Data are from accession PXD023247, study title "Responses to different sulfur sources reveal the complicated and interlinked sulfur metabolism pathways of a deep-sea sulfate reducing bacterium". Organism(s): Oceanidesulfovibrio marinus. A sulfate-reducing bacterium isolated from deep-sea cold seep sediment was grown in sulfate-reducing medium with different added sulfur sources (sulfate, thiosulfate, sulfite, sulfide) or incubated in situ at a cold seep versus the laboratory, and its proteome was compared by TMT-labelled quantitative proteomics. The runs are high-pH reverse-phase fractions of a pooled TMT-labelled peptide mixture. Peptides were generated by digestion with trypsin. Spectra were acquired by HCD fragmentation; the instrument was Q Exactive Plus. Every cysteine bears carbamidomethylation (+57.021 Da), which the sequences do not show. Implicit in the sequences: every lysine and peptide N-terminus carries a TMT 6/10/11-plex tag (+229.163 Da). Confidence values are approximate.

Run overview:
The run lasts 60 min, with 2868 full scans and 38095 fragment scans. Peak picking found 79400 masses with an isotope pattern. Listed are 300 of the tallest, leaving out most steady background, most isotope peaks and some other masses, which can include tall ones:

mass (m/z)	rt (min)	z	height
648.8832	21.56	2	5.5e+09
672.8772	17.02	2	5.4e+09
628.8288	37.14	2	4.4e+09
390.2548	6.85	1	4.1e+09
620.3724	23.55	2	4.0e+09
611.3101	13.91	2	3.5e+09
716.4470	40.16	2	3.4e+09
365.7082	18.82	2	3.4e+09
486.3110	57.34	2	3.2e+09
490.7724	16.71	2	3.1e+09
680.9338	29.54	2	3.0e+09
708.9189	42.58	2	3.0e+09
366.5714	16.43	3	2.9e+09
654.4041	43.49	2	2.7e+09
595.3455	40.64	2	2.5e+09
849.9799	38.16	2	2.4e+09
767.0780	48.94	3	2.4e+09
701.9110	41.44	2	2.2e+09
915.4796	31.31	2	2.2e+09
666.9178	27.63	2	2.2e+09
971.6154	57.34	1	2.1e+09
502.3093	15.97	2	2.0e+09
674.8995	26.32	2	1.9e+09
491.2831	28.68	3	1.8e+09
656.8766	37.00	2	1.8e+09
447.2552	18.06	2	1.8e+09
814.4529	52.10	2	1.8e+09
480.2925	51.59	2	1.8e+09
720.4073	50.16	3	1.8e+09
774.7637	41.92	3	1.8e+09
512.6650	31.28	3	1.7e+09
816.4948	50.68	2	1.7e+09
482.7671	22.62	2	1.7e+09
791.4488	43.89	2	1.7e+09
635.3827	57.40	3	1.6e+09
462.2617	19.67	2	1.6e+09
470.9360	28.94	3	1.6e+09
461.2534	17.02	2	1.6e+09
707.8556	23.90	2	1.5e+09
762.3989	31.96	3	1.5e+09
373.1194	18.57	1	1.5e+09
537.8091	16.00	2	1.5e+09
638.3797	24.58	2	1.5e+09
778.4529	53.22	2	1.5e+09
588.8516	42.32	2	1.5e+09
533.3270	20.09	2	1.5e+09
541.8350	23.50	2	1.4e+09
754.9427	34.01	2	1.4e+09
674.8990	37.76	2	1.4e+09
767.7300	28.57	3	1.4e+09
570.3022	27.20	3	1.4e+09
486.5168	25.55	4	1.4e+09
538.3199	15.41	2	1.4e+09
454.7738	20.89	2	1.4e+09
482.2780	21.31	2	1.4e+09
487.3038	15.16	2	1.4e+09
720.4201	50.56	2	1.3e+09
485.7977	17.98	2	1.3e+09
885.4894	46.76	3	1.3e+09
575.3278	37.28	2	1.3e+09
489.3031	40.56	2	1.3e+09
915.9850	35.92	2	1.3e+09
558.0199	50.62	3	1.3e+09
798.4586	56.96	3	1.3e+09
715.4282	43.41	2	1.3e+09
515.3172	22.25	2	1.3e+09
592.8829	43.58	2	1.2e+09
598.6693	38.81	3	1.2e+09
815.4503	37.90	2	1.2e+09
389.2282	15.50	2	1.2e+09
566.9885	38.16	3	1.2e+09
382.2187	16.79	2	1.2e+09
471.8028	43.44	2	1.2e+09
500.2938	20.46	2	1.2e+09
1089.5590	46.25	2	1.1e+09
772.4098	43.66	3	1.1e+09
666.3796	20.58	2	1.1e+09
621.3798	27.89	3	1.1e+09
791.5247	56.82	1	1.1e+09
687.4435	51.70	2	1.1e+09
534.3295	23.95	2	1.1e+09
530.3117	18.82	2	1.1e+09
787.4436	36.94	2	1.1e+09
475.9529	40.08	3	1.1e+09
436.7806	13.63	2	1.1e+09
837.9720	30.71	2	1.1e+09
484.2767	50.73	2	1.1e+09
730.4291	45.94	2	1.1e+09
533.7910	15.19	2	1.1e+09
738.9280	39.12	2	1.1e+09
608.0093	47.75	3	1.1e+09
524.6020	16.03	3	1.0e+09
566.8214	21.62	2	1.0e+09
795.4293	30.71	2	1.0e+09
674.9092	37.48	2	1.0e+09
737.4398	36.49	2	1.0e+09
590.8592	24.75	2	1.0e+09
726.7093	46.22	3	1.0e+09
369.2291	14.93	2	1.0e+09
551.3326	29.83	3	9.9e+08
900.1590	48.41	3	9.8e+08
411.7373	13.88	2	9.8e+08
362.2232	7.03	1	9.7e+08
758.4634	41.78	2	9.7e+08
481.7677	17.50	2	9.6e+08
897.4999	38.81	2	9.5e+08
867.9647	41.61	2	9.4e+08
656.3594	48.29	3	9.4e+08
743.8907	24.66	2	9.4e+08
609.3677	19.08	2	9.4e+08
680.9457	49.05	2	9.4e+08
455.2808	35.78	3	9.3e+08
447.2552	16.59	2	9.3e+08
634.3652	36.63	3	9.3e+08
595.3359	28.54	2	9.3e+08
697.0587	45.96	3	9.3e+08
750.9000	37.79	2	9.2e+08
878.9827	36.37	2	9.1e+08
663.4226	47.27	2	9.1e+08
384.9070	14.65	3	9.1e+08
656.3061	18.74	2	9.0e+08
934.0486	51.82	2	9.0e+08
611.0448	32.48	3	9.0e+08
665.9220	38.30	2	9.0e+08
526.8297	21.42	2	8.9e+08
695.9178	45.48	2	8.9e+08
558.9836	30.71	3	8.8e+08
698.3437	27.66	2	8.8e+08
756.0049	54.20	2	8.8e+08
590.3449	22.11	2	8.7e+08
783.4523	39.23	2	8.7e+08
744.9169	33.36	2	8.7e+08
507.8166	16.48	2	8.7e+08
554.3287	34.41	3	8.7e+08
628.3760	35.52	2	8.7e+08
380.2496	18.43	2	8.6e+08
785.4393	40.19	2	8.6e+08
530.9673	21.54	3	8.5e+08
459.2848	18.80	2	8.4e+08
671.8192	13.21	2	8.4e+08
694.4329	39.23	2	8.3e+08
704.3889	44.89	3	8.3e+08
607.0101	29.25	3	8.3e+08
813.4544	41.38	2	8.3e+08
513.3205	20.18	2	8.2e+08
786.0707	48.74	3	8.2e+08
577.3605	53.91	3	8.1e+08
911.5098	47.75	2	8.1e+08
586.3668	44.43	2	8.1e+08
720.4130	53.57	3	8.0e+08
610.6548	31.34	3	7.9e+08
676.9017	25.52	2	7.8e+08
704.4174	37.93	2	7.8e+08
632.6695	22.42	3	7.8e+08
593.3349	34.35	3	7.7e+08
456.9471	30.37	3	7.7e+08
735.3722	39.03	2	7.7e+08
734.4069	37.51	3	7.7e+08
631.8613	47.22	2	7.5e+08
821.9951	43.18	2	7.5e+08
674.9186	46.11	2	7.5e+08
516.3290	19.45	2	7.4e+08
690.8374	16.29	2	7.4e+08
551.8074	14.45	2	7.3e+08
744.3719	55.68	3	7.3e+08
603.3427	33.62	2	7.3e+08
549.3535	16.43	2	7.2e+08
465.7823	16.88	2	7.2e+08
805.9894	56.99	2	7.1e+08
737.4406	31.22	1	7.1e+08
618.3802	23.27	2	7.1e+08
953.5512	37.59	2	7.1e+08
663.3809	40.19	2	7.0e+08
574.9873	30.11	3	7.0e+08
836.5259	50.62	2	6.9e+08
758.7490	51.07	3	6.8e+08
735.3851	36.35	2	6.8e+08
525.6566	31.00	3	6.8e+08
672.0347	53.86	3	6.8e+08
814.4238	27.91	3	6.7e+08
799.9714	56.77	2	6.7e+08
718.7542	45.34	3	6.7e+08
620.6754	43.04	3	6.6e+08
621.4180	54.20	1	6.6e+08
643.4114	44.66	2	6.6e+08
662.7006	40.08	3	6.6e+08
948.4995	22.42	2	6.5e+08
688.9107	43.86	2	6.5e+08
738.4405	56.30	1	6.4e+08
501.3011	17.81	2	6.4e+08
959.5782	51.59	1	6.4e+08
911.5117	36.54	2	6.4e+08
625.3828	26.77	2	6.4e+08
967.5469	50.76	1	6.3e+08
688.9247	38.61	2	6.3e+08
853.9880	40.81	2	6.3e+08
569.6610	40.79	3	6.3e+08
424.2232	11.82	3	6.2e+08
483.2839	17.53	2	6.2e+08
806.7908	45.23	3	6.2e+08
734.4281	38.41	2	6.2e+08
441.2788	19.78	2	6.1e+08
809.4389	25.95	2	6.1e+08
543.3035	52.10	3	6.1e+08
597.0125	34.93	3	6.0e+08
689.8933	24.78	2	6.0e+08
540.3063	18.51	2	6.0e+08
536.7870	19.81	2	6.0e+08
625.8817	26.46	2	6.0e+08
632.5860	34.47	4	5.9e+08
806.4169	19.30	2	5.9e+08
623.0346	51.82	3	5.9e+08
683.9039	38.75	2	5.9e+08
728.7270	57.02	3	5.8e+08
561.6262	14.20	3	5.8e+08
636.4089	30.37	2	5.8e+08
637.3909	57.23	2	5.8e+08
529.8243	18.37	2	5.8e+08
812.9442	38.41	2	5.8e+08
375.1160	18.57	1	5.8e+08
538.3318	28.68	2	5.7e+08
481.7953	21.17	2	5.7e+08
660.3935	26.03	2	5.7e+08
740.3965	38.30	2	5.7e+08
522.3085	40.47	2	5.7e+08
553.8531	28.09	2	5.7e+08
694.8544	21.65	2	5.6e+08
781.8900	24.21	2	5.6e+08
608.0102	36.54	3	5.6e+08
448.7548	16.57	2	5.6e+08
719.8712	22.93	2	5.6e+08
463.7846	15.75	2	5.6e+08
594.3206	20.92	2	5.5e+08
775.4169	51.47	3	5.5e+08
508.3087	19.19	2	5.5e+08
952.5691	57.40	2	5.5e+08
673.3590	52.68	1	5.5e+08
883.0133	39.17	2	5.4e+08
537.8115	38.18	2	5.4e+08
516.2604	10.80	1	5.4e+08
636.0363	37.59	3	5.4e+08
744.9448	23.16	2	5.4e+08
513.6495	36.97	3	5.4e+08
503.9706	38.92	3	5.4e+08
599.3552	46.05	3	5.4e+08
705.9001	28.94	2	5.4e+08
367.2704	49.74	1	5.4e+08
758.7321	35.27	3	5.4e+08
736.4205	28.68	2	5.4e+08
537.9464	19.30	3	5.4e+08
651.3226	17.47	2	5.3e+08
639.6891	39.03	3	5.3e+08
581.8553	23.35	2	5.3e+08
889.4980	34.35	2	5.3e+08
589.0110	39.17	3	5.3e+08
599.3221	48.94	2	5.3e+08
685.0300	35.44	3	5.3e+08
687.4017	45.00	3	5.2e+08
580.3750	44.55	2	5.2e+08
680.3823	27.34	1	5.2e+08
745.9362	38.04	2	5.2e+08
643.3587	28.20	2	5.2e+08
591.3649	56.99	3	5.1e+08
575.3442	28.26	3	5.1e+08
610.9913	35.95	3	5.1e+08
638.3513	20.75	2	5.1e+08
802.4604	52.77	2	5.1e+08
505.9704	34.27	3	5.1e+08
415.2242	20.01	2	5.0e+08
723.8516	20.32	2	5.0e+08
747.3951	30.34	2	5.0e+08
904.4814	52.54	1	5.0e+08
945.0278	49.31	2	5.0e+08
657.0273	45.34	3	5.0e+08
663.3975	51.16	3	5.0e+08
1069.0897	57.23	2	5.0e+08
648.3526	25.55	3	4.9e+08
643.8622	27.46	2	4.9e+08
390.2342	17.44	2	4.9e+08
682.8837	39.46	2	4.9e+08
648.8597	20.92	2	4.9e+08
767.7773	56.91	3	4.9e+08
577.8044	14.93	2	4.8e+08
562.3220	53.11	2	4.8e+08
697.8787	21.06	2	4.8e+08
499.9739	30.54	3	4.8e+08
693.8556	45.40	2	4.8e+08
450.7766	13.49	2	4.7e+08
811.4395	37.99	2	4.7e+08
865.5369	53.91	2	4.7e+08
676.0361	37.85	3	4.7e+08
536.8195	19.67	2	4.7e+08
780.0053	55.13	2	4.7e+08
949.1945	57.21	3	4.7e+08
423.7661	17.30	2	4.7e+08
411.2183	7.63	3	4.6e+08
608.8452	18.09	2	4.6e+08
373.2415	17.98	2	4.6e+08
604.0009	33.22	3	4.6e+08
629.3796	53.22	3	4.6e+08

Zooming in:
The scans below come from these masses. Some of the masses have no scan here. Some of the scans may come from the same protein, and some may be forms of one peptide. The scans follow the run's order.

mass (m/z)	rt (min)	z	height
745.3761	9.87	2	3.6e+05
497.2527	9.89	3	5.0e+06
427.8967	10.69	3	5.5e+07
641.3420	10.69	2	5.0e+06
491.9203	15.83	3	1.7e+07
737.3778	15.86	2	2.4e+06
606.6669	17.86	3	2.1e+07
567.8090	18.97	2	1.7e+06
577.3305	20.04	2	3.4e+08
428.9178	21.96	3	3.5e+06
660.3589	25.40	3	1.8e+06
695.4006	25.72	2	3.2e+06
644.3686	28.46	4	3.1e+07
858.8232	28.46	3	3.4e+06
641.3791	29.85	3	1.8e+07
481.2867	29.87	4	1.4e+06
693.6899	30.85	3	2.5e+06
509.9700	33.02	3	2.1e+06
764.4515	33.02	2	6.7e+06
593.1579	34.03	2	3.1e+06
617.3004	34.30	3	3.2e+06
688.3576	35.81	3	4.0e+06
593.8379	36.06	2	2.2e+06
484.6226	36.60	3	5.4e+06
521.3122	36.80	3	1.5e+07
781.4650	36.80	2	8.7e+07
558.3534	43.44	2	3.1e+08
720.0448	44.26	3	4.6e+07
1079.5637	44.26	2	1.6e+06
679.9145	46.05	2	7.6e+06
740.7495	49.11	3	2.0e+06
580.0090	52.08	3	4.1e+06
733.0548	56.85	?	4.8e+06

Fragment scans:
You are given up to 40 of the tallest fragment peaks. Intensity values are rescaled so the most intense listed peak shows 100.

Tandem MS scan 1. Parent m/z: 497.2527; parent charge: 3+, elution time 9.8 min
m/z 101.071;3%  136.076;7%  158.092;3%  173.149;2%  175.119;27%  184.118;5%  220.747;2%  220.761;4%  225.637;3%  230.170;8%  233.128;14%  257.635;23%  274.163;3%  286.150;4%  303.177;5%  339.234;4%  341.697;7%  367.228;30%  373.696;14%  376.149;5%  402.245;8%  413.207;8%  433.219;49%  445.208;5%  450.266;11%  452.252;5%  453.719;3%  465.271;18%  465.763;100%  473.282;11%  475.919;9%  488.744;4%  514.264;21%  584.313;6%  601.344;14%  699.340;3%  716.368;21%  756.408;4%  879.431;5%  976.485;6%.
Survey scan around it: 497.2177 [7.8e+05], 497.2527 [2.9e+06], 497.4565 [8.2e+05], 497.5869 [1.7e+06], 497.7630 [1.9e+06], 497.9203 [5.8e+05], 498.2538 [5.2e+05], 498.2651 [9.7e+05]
Marked peaks:
175.119	y1 +R
303.177	y2 +Q
402.245	y3 +V
473.282	y4 +A
601.344	y5 +Q
716.368	y6 +D
879.431	y7 +Y
976.485	y8 +P
488.744	y8^2
367.228	b1 +H
184.118	b1^2
514.264	b2 +M[Oxidation]
257.635	b2^2
445.208	b5^2 +PYD
158.092	y1-17
286.150	y2-17
584.313	y5-17
699.340	y6-17
450.266	b2-64
339.234	a1
475.919	prec-64^3
376.149	int(PYD)
101.071	immonium Q
136.076	immonium Y
230.170	tag ion
Suggested sequence: HM[Oxidation]PYDQAVQR
Confidence in the match: 99%
Competing matches: n/a

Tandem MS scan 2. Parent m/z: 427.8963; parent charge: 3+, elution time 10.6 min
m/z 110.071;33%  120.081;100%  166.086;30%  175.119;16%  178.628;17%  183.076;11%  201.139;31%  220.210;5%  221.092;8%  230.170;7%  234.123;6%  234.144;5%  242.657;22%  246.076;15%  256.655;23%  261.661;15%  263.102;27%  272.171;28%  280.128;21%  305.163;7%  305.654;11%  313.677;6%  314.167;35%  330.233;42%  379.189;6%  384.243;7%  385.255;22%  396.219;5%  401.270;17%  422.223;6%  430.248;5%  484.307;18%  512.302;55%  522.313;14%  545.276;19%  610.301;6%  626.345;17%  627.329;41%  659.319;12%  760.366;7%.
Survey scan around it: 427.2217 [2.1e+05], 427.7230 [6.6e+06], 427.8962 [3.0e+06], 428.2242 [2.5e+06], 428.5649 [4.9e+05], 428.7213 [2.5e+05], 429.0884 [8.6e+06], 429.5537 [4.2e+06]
Marked peaks:
175.119	y1 +R
272.171	y2 +P
385.255	y3 +I
522.313	y4 +H
261.661	y4^2
430.248	b2 +AE
545.276	b3 +D
659.319	b4 +N
760.366	b5 +T
422.223	prec-17^3
110.071	immonium H
230.170	tag ion
Suggested sequence: AEDNTHIPR
Confidence in the match: 99%
Competing matches: n/a

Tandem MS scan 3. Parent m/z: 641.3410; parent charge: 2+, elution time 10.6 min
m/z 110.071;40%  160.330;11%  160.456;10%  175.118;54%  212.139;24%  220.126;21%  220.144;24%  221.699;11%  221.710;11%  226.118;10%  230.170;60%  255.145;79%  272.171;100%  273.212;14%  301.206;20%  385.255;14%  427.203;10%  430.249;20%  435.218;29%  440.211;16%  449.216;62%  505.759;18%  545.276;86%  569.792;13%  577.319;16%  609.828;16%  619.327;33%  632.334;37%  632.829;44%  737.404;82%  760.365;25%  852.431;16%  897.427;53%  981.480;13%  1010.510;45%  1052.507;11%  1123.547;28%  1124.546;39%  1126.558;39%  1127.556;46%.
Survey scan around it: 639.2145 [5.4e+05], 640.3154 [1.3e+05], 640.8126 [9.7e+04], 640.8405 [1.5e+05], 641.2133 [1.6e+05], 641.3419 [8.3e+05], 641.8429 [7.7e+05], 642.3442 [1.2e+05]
Same neutral mass as scan 2, at another charge and at about the same time. The peaks in common include that scan's b2, b3, b5, y1, y2 and y3.
Marked peaks:
175.118	y1 +R
272.171	y2 +P
385.255	y3 +I
737.404	y6 +NTH
852.431	y7 +D
981.480	y8 +E
301.206	b1 +A
430.249	b2 +E
545.276	b3 +D
760.365	b5 +NT
897.427	b6 +H
449.216	b6^2
1010.510	b7 +I
505.759	b7^2
255.145	y2-17
440.211	b6-18^2
273.212	a1
632.334	prec-18^2
632.829	prec-17^2
110.071	immonium H
230.170	tag ion
Suggested sequence: AEDNTHIPR
Confidence in the match: 98%
Competing matches: n/a

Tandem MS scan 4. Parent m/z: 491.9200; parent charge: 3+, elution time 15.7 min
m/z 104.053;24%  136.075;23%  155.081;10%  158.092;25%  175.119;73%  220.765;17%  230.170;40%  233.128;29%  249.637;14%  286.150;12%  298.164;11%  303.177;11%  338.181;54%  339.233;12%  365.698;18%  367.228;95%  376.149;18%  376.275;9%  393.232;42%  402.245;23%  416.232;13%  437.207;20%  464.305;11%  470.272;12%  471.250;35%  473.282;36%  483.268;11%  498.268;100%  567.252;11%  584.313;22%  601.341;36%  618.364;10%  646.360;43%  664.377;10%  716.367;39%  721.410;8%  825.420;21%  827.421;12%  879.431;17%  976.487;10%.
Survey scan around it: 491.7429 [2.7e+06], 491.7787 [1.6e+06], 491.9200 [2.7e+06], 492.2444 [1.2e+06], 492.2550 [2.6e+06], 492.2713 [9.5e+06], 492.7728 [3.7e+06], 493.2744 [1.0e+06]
Compared with scan 1, this peptide measures about 16.00 Da lighter. The peaks in common include that scan's y1, y2, y3, y4, y5, y6, y7 and y8. Moved by the same mass, divided by the ion's charge: scan 1's b2 to 498.268, b2^2 to 249.637, b5^2 to 437.207.
Marked peaks:
175.119	y1 +R
303.177	y2 +Q
402.245	y3 +V
473.282	y4 +A
601.341	y5 +Q
716.367	y6 +D
879.431	y7 +Y
976.487	y8 +P
367.228	b1 +H
498.268	b2 +M
249.637	b2^2
298.164	b3^2 +P
437.207	b5^2 +YD
158.092	y1-17
286.150	y2-17
584.313	y5-17
339.233	a1
470.272	a2
376.149	int(PYD)
104.053	immonium M
136.075	immonium Y
230.170	tag ion
Suggested sequence: HMPYDQAVQR
Confidence in the match: 99%
Competing matches: n/a

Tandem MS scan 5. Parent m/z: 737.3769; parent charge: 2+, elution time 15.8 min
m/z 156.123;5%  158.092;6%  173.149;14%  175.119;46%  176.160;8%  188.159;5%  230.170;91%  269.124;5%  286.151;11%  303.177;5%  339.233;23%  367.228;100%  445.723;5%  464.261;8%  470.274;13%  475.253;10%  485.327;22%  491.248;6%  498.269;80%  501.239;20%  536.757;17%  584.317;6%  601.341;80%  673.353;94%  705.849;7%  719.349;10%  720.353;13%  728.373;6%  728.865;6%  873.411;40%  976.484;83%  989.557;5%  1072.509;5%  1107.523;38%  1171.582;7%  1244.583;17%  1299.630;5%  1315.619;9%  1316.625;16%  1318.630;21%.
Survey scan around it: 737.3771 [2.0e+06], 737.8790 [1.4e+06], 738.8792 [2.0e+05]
The same neutral mass as scan 4, in a different charge state and at about the same time. Shared peaks include scan 4's b1, b2, y1, y2, y5 and y8.
Marked peaks:
175.119	y1 +R
303.177	y2 +Q
601.341	y5 +QAV
976.484	y8 +PYD
1107.523	y9 +M
367.228	b1 +H
498.269	b2 +M
873.411	b5 +PYD
501.239	b6^2 +Q
1072.509	b7 +A
536.757	b7^2
1171.582	b8 +V
1299.630	b9 +Q
158.092	y1-17
286.151	y2-17
584.317	y5-17
339.233	a1
470.274	a2
728.373	prec-18^2
728.865	prec-17^2
230.170	tag ion
Suggested sequence: HMPYDQAVQR
Confidence in the match: 99%
Competing matches: n/a

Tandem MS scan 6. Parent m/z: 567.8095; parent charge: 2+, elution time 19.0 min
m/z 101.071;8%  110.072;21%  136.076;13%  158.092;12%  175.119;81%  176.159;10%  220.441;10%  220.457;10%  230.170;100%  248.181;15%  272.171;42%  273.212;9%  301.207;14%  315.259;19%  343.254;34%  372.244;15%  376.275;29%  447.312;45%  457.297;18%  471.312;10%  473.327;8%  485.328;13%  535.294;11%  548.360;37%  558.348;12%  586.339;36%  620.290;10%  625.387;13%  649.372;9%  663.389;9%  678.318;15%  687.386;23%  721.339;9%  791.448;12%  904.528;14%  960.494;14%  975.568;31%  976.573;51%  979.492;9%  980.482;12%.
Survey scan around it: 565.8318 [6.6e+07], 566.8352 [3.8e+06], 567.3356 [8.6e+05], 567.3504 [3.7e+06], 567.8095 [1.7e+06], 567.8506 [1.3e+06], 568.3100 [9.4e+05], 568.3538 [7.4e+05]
Marked peaks:
175.119	y1 +R
678.318	y6
343.254	b1 +L
457.297	b2 +N
625.387	b4 +PA
960.494	b7 +YGD
158.092	y1-17
315.259	a1
136.076	immonium Y
230.170	tag ion
Suggested sequence: LNPAYGDR
Confidence in the match: 90%
Competing matches: n/a

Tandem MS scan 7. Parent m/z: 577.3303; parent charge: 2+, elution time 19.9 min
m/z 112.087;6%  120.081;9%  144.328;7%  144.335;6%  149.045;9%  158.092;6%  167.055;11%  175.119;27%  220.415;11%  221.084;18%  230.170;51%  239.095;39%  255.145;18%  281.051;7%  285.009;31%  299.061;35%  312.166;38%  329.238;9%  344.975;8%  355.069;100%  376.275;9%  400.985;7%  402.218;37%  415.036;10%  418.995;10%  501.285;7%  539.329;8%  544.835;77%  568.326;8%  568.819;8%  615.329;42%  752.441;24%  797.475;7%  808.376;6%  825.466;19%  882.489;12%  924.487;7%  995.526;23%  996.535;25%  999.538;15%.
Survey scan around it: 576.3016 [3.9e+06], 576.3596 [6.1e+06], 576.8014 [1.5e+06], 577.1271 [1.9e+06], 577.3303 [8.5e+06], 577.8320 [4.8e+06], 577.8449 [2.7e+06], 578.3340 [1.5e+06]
Marked peaks:
175.119	y1 +R
539.329	y5
752.441	y7 +VN
402.218	b2 +GD
501.285	b3 +V
615.329	b4 +N
825.466	b6 +PI
882.489	b7 +G
158.092	y1-17
255.145	y2-17
312.166	y3-17
797.475	a6
568.326	prec-18^2
568.819	prec-17^2
112.087	immonium R-17
230.170	tag ion
Suggested sequence: GDVNPIGPR
Confidence in the match: 99%
Competing matches: n/a

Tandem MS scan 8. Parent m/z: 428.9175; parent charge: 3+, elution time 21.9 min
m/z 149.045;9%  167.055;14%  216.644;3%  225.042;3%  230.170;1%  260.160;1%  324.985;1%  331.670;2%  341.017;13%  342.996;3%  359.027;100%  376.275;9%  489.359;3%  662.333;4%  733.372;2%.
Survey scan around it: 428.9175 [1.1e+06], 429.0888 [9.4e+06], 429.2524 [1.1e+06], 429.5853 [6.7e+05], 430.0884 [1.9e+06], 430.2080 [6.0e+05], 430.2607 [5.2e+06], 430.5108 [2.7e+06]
Marked peaks: none made
Suggested sequence: unidentified

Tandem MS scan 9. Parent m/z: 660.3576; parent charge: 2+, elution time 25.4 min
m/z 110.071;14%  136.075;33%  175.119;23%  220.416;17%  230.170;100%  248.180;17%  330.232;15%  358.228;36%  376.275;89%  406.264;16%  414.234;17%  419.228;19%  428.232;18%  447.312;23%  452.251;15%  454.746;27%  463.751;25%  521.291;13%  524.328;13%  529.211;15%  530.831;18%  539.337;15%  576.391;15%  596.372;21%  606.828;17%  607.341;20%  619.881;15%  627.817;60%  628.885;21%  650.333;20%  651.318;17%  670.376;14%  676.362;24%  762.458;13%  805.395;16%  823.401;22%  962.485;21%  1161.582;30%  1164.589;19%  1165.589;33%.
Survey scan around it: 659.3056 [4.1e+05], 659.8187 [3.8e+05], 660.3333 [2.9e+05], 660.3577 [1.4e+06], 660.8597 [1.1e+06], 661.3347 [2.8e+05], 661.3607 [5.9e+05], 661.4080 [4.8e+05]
Marked peaks: none made
Suggested sequence: not identified

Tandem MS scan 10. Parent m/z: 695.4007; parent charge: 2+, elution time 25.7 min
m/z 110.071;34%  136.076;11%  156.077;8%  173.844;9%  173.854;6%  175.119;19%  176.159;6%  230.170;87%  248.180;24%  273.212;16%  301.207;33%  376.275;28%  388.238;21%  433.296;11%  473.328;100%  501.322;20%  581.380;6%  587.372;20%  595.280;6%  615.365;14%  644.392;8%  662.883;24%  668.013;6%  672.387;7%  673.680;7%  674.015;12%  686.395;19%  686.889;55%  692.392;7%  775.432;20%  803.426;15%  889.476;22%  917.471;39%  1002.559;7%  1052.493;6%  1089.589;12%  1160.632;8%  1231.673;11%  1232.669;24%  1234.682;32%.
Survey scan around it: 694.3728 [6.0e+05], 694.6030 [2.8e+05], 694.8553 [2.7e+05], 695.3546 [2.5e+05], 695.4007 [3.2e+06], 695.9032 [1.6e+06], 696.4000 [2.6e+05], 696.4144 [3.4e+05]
Marked peaks:
376.275	y1 +K
473.328	y2 +P
587.372	y3 +N
775.432	y5 +GM
889.476	y6 +N
1002.559	y7 +L
1089.589	y8 +S
301.207	b1 +A
388.238	b2 +S
501.322	b3 +L
615.365	b4 +N
672.387	b5 +G
803.426	b6 +M
917.471	b7 +N
273.212	a1
644.392	a5
686.395	prec-18^2
686.889	prec-17^2
230.170	tag ion
Suggested sequence: ASLNGMNPK
Confidence in the match: 99%
Competing matches: n/a

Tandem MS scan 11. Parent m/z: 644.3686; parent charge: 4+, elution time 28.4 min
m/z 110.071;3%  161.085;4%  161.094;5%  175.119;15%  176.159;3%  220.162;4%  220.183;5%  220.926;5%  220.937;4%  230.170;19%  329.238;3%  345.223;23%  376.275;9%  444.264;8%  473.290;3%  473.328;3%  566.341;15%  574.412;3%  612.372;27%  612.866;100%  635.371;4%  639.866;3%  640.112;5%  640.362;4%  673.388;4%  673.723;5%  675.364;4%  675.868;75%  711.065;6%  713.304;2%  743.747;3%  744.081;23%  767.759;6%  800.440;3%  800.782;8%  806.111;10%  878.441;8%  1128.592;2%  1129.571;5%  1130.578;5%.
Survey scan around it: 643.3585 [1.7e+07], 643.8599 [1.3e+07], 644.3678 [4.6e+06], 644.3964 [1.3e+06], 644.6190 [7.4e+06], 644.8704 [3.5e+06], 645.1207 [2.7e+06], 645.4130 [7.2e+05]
Marked peaks:
175.119	y1 +R
345.223	y3 +AV
612.866	y9^2
566.341	y11^3 +KD
711.065	y15^3
329.238	b1 +V
444.264	b2 +D
878.441	b6
675.868	b8^2 +KD
635.371	b11^3 +PVK
673.388	b12^3 +N
744.081	b14^3 +PD
767.759	b15^3 +A
800.782	b16^3 +V
473.290	a3
639.866	prec-18^4
640.112	prec-17^4
230.170	tag ion
640.362	prec-17^4+i
673.723	b12^3+i
Suggested sequence: VDGVYDKDPVKNPDAVR
Confidence in the match: 99%
Competing matches: n/a

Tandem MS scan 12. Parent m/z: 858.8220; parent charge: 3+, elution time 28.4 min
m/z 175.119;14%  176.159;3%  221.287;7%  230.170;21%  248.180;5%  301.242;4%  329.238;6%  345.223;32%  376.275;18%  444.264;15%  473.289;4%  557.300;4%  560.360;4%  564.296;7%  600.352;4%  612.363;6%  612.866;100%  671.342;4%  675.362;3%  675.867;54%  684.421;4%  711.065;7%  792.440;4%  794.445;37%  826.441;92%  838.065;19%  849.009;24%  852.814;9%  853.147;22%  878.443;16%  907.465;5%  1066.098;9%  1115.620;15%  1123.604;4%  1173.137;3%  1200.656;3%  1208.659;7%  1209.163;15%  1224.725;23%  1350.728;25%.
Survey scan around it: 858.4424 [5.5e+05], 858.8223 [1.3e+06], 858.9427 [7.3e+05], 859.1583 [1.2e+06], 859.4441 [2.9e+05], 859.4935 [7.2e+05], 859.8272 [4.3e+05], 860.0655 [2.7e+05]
The same neutral mass as scan 11, in a different charge state and at about the same time. Shared peaks include that scan's b1, b2, b6, b8^2, y1, y3, y9^2 and y15^3.
Marked peaks:
175.119	y1 +R
345.223	y3 +AV
557.300	y5 +PD
671.342	y6 +N
1224.725	y9 +PVK
612.866	y9^2
849.009	y11^2 +KD
1066.098	y15^2
711.065	y15^3
1123.604	y16^2 +D
329.238	b1 +V
444.264	b2 +D
600.352	b4 +GV
878.443	b6 +YD
1350.728	b8 +KD
675.867	b8^2
1115.620	b14^2
301.242	a1
473.289	a3
852.814	prec-18^3
853.147	prec-17^3
230.170	tag ion
Suggested sequence: VDGVYDKDPVKNPDAVR
Confidence in the match: 99%
Competing matches: n/a

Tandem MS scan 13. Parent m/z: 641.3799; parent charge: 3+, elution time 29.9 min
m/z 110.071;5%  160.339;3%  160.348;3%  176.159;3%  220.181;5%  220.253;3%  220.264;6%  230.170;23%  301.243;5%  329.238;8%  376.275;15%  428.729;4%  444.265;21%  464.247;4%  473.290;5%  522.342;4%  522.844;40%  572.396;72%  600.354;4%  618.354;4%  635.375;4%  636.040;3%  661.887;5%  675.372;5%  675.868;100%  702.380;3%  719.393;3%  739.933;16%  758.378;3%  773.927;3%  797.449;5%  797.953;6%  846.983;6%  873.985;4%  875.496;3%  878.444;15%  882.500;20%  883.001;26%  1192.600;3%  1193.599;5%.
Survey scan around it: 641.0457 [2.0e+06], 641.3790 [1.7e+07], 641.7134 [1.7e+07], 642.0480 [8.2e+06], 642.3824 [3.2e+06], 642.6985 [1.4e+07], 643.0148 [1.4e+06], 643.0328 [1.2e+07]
Compared with scan 12, the neutral mass is about 652.33 Da lighter. Recurring here: that scan's b1, b2, b4, b6 and b8^2. Shifted by that mass, divided by the ion's charge: that scan's y9 to 572.396 (y3 here), y11^2 to 522.844 (y5^2 here), y15^2 to 739.933 (y9^2 here), y16^2 to 797.449 (y10^2 here).
Marked peaks:
376.275	y1 +K
572.396	y3 +PV
522.844	y5^2 +KD
661.887	y7^2 +YD
739.933	y9^2 +GV
797.449	y10^2 +D
329.238	b1 +V
444.265	b2 +D
600.354	b4 +GV
878.444	b6 +YD
618.354	b7^2 +K
675.868	b8^2 +D
773.927	b10^2 +PV
301.243	a1
473.290	a3
635.375	prec-18^3
230.170	tag ion
797.953	y10^2+i
Suggested sequence: VDGVYDKDPVK
Confidence in the match: 99%
Competing matches: n/a

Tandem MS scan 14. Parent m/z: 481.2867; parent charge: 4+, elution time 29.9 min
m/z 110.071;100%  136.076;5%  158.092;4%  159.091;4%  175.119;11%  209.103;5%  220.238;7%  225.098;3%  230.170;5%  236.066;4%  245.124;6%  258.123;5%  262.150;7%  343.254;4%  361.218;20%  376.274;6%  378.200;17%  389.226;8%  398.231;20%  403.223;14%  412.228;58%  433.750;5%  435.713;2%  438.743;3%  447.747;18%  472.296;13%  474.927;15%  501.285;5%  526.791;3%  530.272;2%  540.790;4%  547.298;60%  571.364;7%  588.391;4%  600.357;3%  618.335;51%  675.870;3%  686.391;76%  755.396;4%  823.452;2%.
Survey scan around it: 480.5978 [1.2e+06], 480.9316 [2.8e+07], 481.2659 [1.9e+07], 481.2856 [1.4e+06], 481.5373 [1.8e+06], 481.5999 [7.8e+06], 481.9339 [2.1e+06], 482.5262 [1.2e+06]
The same neutral mass as scan 13, at another charge and at about the same time. The peaks in common include that scan's b4, b8^2 and y1.
Marked peaks:
376.274	y1 +K
501.285	b3 +VDG
600.357	b4 +V
675.870	b8^2
571.364	y6-18^2
136.076	immonium Y
230.170	tag ion
Suggested sequence: VDGVYDKDPVK
Confidence in the match: 90%
Competing matches: n/a
Likely also present: LEVDHAWVSR/3 at m/z 480.93, with y1 175.119, y2 262.150, y3 361.218, b2 472.296, y4 547.298, y5 618.335, b4 686.391, y6 755.396, b5 823.452

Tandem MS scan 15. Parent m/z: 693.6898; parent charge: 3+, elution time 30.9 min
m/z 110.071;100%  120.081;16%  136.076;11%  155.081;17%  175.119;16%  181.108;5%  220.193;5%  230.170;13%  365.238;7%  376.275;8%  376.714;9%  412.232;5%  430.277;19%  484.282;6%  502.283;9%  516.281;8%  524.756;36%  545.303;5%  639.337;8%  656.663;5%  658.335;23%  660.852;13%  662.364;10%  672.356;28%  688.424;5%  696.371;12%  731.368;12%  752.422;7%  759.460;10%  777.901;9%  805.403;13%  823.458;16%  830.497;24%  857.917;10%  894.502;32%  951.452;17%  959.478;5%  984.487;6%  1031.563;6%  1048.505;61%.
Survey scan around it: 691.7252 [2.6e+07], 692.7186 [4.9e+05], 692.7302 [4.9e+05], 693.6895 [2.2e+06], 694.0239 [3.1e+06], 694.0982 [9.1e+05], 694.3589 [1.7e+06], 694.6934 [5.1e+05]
Marked peaks:
175.119	y1 +R
430.277	y4 +AAL
545.303	y5 +D
731.368	y7 +GE
951.452	y9 +GY
1048.505	y10 +P
524.756	y10^2
639.337	b3 +YM[Oxidation]V
752.422	b4 +L
823.458	b5 +A
894.502	b6 +A
1031.563	b7 +H
516.281	b7^2
688.424	b4-64
759.460	b5-64
830.497	b6-64
365.238	a1
672.356	prec-64^3
155.081	int(PG)
110.071	immonium H
136.076	immonium Y
230.170	tag ion
Suggested sequence: YM[Oxidation]VLAAHPGYGEDAALR
Confidence in the match: 99%
Competing matches: n/a

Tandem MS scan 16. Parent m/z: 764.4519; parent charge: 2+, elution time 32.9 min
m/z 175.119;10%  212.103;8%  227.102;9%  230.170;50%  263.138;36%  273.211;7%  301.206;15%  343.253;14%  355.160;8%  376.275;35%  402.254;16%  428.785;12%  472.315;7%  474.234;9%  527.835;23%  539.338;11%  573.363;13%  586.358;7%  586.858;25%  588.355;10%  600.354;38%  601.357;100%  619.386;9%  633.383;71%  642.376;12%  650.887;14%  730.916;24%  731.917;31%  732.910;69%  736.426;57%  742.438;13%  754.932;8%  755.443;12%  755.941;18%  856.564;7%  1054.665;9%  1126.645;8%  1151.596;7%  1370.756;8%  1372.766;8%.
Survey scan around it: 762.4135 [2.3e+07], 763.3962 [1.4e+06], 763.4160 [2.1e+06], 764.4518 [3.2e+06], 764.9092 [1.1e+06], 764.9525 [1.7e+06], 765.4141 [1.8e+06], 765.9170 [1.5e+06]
Marked peaks:
263.138	y2 +PF
474.234	y4 +PN
1126.645	y8
301.206	b1 +A
402.254	b2 +T
856.564	b4 +PK
1054.665	b6 +PT
527.835	b6^2
633.383	b8^2 +PN
273.211	a1
755.443	prec-18^2
755.941	prec-17^2
230.170	tag ion
Suggested sequence: ATPKPTPNPF
Confidence in the match: 98%
Competing matches: n/a

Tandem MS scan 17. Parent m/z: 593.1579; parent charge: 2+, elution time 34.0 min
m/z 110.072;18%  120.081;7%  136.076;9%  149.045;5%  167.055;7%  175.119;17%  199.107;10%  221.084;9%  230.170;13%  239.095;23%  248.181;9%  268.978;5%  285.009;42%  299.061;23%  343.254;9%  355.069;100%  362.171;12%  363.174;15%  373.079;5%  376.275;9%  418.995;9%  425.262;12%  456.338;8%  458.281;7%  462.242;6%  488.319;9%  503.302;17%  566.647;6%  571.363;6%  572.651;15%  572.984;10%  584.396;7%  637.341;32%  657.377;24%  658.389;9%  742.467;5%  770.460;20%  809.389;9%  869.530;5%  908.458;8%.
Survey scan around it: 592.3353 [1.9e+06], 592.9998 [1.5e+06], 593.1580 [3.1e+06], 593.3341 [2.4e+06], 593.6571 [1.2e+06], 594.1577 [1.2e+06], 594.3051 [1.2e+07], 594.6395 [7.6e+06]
Marked peaks: none made
Suggested sequence: not identified

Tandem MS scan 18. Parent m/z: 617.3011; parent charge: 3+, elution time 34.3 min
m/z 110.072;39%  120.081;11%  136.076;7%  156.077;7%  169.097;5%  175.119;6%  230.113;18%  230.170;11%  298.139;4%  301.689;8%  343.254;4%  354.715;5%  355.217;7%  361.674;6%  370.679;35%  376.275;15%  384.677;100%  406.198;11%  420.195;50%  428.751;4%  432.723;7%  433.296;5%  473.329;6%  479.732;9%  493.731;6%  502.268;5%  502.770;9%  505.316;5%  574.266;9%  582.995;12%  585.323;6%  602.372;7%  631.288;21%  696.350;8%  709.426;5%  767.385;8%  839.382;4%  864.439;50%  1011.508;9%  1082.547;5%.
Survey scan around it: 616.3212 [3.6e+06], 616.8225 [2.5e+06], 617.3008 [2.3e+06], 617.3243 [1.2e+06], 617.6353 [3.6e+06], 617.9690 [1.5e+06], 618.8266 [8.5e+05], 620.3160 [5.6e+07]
Marked peaks:
175.119	y1 +R
696.350	y5
767.385	y6 +A
864.439	y7 +P
432.723	y7^2
1011.508	y8 +F
1082.547	y9 +A
574.266	b3 +DNN[Deamidated]
631.288	b4 +G
384.677	b5^2 +H
839.382	b6 +A
420.195	b6^2
493.731	b7^2 +F
169.097	int(PA)
110.072	immonium H
120.081	immonium F
230.170	tag ion
Suggested sequence: DNN[Deamidated]GHAFPATFICR
Confidence in the match: 90%
Competing matches: DN[Deamidated]NGHAFPATFICR (confidence 5%)
These differ only in where the modification sits.

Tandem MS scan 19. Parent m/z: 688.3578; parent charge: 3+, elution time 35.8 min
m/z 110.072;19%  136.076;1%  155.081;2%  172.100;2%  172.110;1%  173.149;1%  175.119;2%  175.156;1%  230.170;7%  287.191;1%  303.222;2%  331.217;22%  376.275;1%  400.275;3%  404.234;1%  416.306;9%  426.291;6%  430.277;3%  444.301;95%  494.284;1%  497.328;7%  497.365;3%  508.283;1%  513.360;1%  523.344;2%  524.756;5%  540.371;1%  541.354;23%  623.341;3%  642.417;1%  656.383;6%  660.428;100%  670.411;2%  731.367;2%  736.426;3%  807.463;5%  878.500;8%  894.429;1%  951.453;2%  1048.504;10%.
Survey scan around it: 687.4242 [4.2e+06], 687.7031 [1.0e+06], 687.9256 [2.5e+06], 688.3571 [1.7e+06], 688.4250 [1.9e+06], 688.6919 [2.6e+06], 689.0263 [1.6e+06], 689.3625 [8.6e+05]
Relative to scan 15, this peptide measures about 16.00 Da lighter. The peaks in common include that scan's y1, y4, y7, y9, y10 and y10^2. Moved by the same mass, divided by the ion's charge: scan 15's b3 to 623.341, b4 to 736.426, b5 to 807.463, b6 to 878.500, b7^2 to 508.283.
Marked peaks:
175.119	y1 +R
430.277	y4 +AAL
731.367	y7 +GED
894.429	y8 +Y
951.453	y9 +G
1048.504	y10 +P
524.756	y10^2
623.341	b3 +YMV
736.426	b4 +L
807.463	b5 +A
878.500	b6 +A
508.283	b7^2 +H
110.072	immonium H
136.076	immonium Y
230.170	tag ion
Suggested sequence: YMVLAAHPGYGEDAALR
Confidence in the match: 99%
Competing matches: n/a

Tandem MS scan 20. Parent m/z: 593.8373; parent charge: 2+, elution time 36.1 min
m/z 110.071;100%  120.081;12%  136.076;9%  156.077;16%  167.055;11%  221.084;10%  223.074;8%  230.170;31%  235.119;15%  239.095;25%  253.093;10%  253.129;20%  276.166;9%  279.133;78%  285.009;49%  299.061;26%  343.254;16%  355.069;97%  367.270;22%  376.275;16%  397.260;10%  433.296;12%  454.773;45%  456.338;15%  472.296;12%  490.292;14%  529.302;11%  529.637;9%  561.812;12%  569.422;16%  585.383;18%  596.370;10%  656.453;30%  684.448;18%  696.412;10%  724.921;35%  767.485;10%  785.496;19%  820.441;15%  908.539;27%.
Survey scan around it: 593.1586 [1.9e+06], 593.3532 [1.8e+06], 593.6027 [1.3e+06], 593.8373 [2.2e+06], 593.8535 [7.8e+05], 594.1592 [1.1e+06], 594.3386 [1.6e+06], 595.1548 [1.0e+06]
Marked peaks:
279.133	y2 +PY
343.254	b1 +I
456.338	b2 +I
569.422	b3 +L
656.453	b4 +S
397.260	b5^2 +H
908.539	b6 +D
454.773	b6^2
110.071	immonium H
136.076	immonium Y
230.170	tag ion
Suggested sequence: IILSHDPY
Confidence in the match: 98%
Competing matches: n/a

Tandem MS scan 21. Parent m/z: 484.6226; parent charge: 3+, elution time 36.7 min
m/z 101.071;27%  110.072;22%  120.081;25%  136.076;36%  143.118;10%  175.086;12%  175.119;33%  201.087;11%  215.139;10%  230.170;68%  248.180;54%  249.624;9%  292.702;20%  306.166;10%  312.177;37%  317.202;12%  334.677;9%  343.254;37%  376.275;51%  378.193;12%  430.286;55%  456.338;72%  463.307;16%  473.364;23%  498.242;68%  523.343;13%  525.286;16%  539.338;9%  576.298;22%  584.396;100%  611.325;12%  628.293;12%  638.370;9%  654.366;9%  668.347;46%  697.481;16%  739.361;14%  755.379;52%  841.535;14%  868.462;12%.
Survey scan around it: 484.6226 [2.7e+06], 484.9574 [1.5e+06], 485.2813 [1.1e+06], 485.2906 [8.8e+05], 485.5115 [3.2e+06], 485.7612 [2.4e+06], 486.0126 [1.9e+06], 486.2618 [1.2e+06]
Marked peaks:
175.119	y1 +R
312.177	y2 +H
498.242	y4 +GE
249.624	y4^2
611.325	y5 +L
306.166	y5^2
668.347	y6 +G
334.677	y6^2
755.379	y7 +S
378.193	y7^2
868.462	y8 +L
343.254	b1 +I
456.338	b2 +I
584.396	b3 +Q
697.481	b4 +L
841.535	b6 +SG
101.071	immonium Q
110.072	immonium H
230.170	tag ion
Suggested sequence: IIQLSGLGEHR
Confidence in the match: 99%
Competing matches: n/a

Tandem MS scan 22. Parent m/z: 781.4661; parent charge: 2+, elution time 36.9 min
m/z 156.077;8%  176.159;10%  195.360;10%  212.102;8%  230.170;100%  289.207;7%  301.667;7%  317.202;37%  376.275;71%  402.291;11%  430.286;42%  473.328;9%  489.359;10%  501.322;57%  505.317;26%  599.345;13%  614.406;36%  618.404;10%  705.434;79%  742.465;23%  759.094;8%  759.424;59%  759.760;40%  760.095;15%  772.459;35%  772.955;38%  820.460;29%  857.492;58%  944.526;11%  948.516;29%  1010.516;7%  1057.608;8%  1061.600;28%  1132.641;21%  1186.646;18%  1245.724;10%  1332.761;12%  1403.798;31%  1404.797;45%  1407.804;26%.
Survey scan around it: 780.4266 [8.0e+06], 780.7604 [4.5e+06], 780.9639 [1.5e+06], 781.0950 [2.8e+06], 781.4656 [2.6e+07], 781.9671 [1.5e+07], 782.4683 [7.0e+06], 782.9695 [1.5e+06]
Marked peaks:
376.275	y1 +K
505.317	y2 +E
618.404	y3 +L
705.434	y4 +S
820.460	y5 +D
948.516	y6 +Q
1061.600	y7 +L
1132.641	y8 +A
1245.724	y9 +L
317.202	b1 +S
430.286	b2 +L
501.322	b3 +A
614.406	b4 +L
742.465	b5 +Q
857.492	b6 +D
944.526	b7 +S
1057.608	b8 +L
1186.646	b9 +E
289.207	a1
402.291	a2
473.328	a3
772.459	prec-18^2
772.955	prec-17^2
230.170	tag ion
Suggested sequence: SLALQDSLEK
Confidence in the match: 99%
Competing matches: n/a

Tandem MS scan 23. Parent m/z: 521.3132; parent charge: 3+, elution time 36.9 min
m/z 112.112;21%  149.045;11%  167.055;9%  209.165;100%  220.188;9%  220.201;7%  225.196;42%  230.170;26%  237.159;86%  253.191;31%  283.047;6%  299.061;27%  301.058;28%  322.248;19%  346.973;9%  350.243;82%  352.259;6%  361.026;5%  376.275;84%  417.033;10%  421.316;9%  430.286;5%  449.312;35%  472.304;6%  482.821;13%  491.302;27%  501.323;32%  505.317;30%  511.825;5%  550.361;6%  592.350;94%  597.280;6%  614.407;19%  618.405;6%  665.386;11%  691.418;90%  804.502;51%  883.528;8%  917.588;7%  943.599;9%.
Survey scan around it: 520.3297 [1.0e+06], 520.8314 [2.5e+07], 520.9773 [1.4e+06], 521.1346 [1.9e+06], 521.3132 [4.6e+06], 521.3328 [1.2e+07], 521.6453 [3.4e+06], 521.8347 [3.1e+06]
Same neutral mass as scan 22, at another charge and at about the same time. Shared peaks include that scan's b2, b3, b4, y1, y2 and y3.
Marked peaks:
376.275	y1 +K
505.317	y2 +E
618.405	y3 +L
430.286	b2 +SL
501.323	b3 +A
614.407	b4 +L
230.170	tag ion
Suggested sequence: SLALQDSLEK
Confidence in the match: 99%
Competing matches: n/a

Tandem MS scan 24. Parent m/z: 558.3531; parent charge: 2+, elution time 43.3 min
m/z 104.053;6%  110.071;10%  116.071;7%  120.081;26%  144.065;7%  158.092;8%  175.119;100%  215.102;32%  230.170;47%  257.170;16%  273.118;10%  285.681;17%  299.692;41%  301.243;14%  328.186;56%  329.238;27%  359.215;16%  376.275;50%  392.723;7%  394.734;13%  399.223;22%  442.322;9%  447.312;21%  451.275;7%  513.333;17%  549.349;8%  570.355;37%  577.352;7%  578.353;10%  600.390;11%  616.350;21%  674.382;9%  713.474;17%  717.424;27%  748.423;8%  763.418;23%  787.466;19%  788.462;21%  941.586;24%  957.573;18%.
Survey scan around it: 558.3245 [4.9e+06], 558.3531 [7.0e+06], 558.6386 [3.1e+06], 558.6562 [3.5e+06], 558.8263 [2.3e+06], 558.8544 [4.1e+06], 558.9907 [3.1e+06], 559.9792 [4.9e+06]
Marked peaks:
175.119	y1 +R
674.382	y6
787.466	y7 +L
329.238	b1 +V
442.322	b2 +L
600.390	b4 +GT
713.474	b5 +L
941.586	b7 +LD
158.092	y1-17
273.118	y2-17
301.243	a1
549.349	prec-18^2
230.170	tag ion
Suggested sequence: VLGTLLDR
Confidence in the match: 99%
Competing matches: n/a

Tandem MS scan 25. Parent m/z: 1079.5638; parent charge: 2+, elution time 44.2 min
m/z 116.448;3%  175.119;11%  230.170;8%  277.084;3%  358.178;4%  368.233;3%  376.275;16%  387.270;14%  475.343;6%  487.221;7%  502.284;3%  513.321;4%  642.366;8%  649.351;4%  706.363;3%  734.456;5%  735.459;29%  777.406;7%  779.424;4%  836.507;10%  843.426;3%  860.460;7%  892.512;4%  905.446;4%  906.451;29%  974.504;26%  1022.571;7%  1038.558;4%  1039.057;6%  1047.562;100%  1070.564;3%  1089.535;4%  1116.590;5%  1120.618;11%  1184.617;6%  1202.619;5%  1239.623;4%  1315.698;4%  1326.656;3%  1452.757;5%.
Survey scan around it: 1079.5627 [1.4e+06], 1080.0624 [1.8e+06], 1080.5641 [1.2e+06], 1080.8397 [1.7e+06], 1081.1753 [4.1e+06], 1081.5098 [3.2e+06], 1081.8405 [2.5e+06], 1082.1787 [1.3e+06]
Marked peaks:
175.119	y1 +R
387.270	y3 +VI
860.460	y7
974.504	y8 +N
1089.535	y9 +D
1202.619	y10 +L
1315.698	y11 +L
1452.757	y12 +H
706.363	b4
843.426	b5 +H
1184.617	b8 +LLD
649.351	y11-18^2
513.321	b3-64
642.366	b4-64
779.424	b5-64
892.512	b6-64
1120.618	b8-64
1047.562	prec-64^2
1070.564	prec-18^2
230.170	tag ion
Suggested sequence: M[Oxidation]TVEHLLDNPNFDVIR
Confidence in the match: 99%
Competing matches: n/a

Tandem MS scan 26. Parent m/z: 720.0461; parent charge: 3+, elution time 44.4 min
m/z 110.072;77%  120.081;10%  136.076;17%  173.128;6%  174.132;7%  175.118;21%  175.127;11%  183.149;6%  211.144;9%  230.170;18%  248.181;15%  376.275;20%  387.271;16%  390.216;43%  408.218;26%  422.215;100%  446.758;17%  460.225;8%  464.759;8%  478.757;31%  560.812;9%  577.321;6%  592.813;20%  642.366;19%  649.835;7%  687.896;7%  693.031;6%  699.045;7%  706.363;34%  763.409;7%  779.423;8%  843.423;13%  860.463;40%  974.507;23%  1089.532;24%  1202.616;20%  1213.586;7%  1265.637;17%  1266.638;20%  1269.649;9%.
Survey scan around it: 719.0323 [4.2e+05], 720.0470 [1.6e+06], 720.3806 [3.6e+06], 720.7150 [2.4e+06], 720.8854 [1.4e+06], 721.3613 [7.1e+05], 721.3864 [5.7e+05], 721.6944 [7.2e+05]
The same neutral mass as scan 25, in a different charge state and at about the same time. Shared peaks include that scan's b4, b5, y1, y3, y7, y8, y9 and y10.
Marked peaks:
175.118	y1 +R
387.271	y3 +VI
763.409	y6 +NFD
860.463	y7 +P
974.507	y8 +N
1089.532	y9 +D
1202.616	y10 +L
577.321	b3 +M[Oxidation]TV
706.363	b4 +E
843.423	b5 +H
422.215	b5^2
478.757	b6^2 +L
592.813	b8^2 +LD
649.835	b9^2 +N
642.366	b4-64
779.423	b5-64
110.072	immonium H
120.081	immonium F
230.170	tag ion
Suggested sequence: M[Oxidation]TVEHLLDNPNFDVIR
Confidence in the match: 99%
Competing matches: n/a

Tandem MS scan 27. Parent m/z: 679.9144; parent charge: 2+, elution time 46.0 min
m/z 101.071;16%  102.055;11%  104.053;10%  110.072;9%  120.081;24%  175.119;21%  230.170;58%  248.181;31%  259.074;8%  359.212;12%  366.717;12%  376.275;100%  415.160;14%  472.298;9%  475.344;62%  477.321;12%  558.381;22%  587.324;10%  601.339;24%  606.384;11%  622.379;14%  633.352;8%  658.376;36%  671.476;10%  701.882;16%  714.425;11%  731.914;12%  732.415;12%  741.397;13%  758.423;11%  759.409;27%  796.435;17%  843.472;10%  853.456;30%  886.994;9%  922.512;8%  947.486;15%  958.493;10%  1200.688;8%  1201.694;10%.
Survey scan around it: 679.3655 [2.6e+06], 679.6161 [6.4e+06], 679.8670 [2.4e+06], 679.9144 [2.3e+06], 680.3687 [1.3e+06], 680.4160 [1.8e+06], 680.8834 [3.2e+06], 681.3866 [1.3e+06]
Marked peaks:
175.119	y1 +R
101.071	immonium Q
102.055	immonium E
230.170	tag ion
Suggested sequence: SILQIAETVR
Confidence in the match: 50%
Competing matches: n/a

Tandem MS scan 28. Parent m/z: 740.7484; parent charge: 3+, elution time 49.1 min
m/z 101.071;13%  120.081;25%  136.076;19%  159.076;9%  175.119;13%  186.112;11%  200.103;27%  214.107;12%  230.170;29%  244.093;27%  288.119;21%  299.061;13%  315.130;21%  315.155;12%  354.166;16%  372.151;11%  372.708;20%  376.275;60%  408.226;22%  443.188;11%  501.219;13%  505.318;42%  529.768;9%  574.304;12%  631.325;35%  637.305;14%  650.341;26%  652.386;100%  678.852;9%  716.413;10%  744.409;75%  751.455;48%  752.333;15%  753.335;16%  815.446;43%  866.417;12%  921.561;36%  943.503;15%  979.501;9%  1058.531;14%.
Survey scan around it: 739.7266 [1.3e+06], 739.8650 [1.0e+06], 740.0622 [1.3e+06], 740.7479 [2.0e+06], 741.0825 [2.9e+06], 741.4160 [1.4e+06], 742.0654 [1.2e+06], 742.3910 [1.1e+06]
Marked peaks:
376.275	y1 +K
505.318	y2 +E
652.386	y3 +F
751.455	y4 +V
921.561	y6 +GL
574.304	b4
631.325	b5 +G
744.409	b6 +I
815.446	b7 +A
943.503	b8 +Q
1058.531	b9 +D
716.413	a6
159.076	int(TG)
200.103	int(AQ)
244.093	int(QD)
315.130	int(AQD)
372.151	int(QDQ)
443.188	int(AQDQ)
101.071	immonium Q
120.081	immonium F
230.170	tag ion
Suggested sequence: DTGAGIAQDQLGLVFEK
Confidence in the match: 99%
Competing matches: n/a

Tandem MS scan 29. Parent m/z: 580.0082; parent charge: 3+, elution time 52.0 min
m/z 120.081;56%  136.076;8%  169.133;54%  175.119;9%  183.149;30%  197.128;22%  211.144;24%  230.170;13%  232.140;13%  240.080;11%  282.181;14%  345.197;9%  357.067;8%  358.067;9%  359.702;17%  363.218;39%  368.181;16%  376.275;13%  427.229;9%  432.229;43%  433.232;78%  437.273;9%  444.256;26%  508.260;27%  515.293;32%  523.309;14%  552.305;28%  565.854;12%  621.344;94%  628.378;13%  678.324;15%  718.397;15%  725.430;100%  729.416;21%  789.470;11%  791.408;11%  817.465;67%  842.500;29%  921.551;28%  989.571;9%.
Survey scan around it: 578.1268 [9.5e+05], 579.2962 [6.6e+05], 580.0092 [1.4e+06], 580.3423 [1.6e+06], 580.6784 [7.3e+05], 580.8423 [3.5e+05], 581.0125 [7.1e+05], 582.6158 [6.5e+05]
Marked peaks:
175.119	y1 +R
444.256	y4 +PTA
515.293	y5 +A
628.378	y6 +L
725.430	y7 +P
363.218	y7^2
921.551	y9 +PV
345.197	b1 +D
508.260	b2 +Y
621.344	b3 +L
718.397	b4 +P
817.465	b5 +V
427.229	y4-17
789.470	a5
169.133	int(PV-28)
183.149	int(LP-28)
197.128	int(PV)
211.144	int(LP)
282.181	int(PLA)
136.076	immonium Y
230.170	tag ion
Suggested sequence: DYLPVPVPLAPTAR
Confidence in the match: 99%
Competing matches: n/a

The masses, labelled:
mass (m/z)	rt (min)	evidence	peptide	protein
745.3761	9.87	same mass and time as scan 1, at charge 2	HM[Oxidation]PYDQAVQR	Tetratricopeptide repeat-containing protein (A0ABX6NLT9)
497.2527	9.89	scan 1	HM[Oxidation]PYDQAVQR	Tetratricopeptide repeat-containing protein (A0ABX6NLT9)
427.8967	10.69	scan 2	AEDNTHIPR	Tetratricopeptide repeat-containing protein (A0ABX6NLT9)
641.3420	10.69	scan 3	AEDNTHIPR	Tetratricopeptide repeat-containing protein (A0ABX6NLT9)
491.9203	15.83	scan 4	HMPYDQAVQR	Tetratricopeptide repeat-containing protein (A0ABX6NLT9)
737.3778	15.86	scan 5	HMPYDQAVQR	Tetratricopeptide repeat-containing protein (A0ABX6NLT9)
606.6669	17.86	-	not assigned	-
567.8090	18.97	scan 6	LNPAYGDR	Tetratricopeptide repeat-containing protein (A0ABX6NLT9)
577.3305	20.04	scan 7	GDVNPIGPR	UDP-glucuronate decarboxylase (A0A6P1ZI53)
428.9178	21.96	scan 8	not assigned	-
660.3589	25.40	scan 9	not assigned	-
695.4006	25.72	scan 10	ASLNGMNPK	Tetratricopeptide repeat-containing protein (A0ABX6NLT9)
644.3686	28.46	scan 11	VDGVYDKDPVKNPDAVR	pyrH
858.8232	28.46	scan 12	VDGVYDKDPVKNPDAVR	pyrH
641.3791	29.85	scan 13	VDGVYDKDPVK	pyrH
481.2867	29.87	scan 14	VDGVYDKDPVK	pyrH
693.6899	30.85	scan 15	YM[Oxidation]VLAAHPGYGEDAALR	Tetratricopeptide repeat-containing protein (A0ABX6NLT9)
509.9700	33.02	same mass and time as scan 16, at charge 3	ATPKPTPNPF	Tetratricopeptide repeat-containing protein (A0ABX6NLT9)
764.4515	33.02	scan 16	ATPKPTPNPF	Tetratricopeptide repeat-containing protein (A0ABX6NLT9)
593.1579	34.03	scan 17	not assigned	-
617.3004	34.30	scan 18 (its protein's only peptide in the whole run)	DNN[Deamidated]GHAFPATFICR (site uncertain)	Response regulatory domain-containing protein (A0A6P1ZEE5) (rests on one peptide)
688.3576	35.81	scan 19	YMVLAAHPGYGEDAALR	Tetratricopeptide repeat-containing protein (A0ABX6NLT9)
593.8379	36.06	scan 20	IILSHDPY	Glycerophosphoryl diester phosphodiesterase (A0A6P1ZHH1)
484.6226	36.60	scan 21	IIQLSGLGEHR	Glycerophosphoryl diester phosphodiesterase (A0A6P1ZHH1)
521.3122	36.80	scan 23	SLALQDSLEK	pyrH
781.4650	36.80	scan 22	SLALQDSLEK	pyrH
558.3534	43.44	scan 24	VLGTLLDR	UDP-glucuronate decarboxylase (A0A6P1ZI53)
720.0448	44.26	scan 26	M[Oxidation]TVEHLLDNPNFDVIR	UDP-glucuronate decarboxylase (A0A6P1ZI53)
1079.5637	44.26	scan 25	M[Oxidation]TVEHLLDNPNFDVIR	UDP-glucuronate decarboxylase (A0A6P1ZI53)
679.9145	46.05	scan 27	SILQIAETVR (only a guess)	UDP-glucuronate decarboxylase (A0A6P1ZI53), if the peptide is right
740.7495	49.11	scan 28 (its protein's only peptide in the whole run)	DTGAGIAQDQLGLVFEK	histidine kinase (A0ABX6NJI4) (rests on one peptide)
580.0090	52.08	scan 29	DYLPVPVPLAPTAR	Tetratricopeptide repeat-containing protein (A0ABX6NLT9)
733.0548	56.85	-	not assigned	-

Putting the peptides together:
- Scans 1, 2, 3, 4, 5, 6, 10, 15, 16, 19 and 29: 7 peptides of Tetratricopeptide repeat-containing protein (E8L03_17825, A0ABX6NLT9). These scans cover residues 159-182, 725-732, 748-756, 929-937, 950-959 and 1015-1031 of its 1228 residues.
- Scans 7, 24, 25 and 26: 3 peptides of UDP-glucuronate decarboxylase (DQK91_06120, A0A6P1ZI53). These scans cover residues 43-58, 136-144 and 326-333 of its 336 residues. Scan 27 may belong here too.
- Scans 11, 12, 13, 14, 22 and 23: 3 peptides of Uridylate kinase (pyrH, A0ABX6NEZ3). These scans cover residues 85-94 and 164-180 of its 239 residues.
- Scans 20 and 21: 2 peptides of Glycerophosphoryl diester phosphodiesterase (DQK91_15225, A0A6P1ZHH1). These scans cover residues 35-42 and 95-105 of its 200 residues.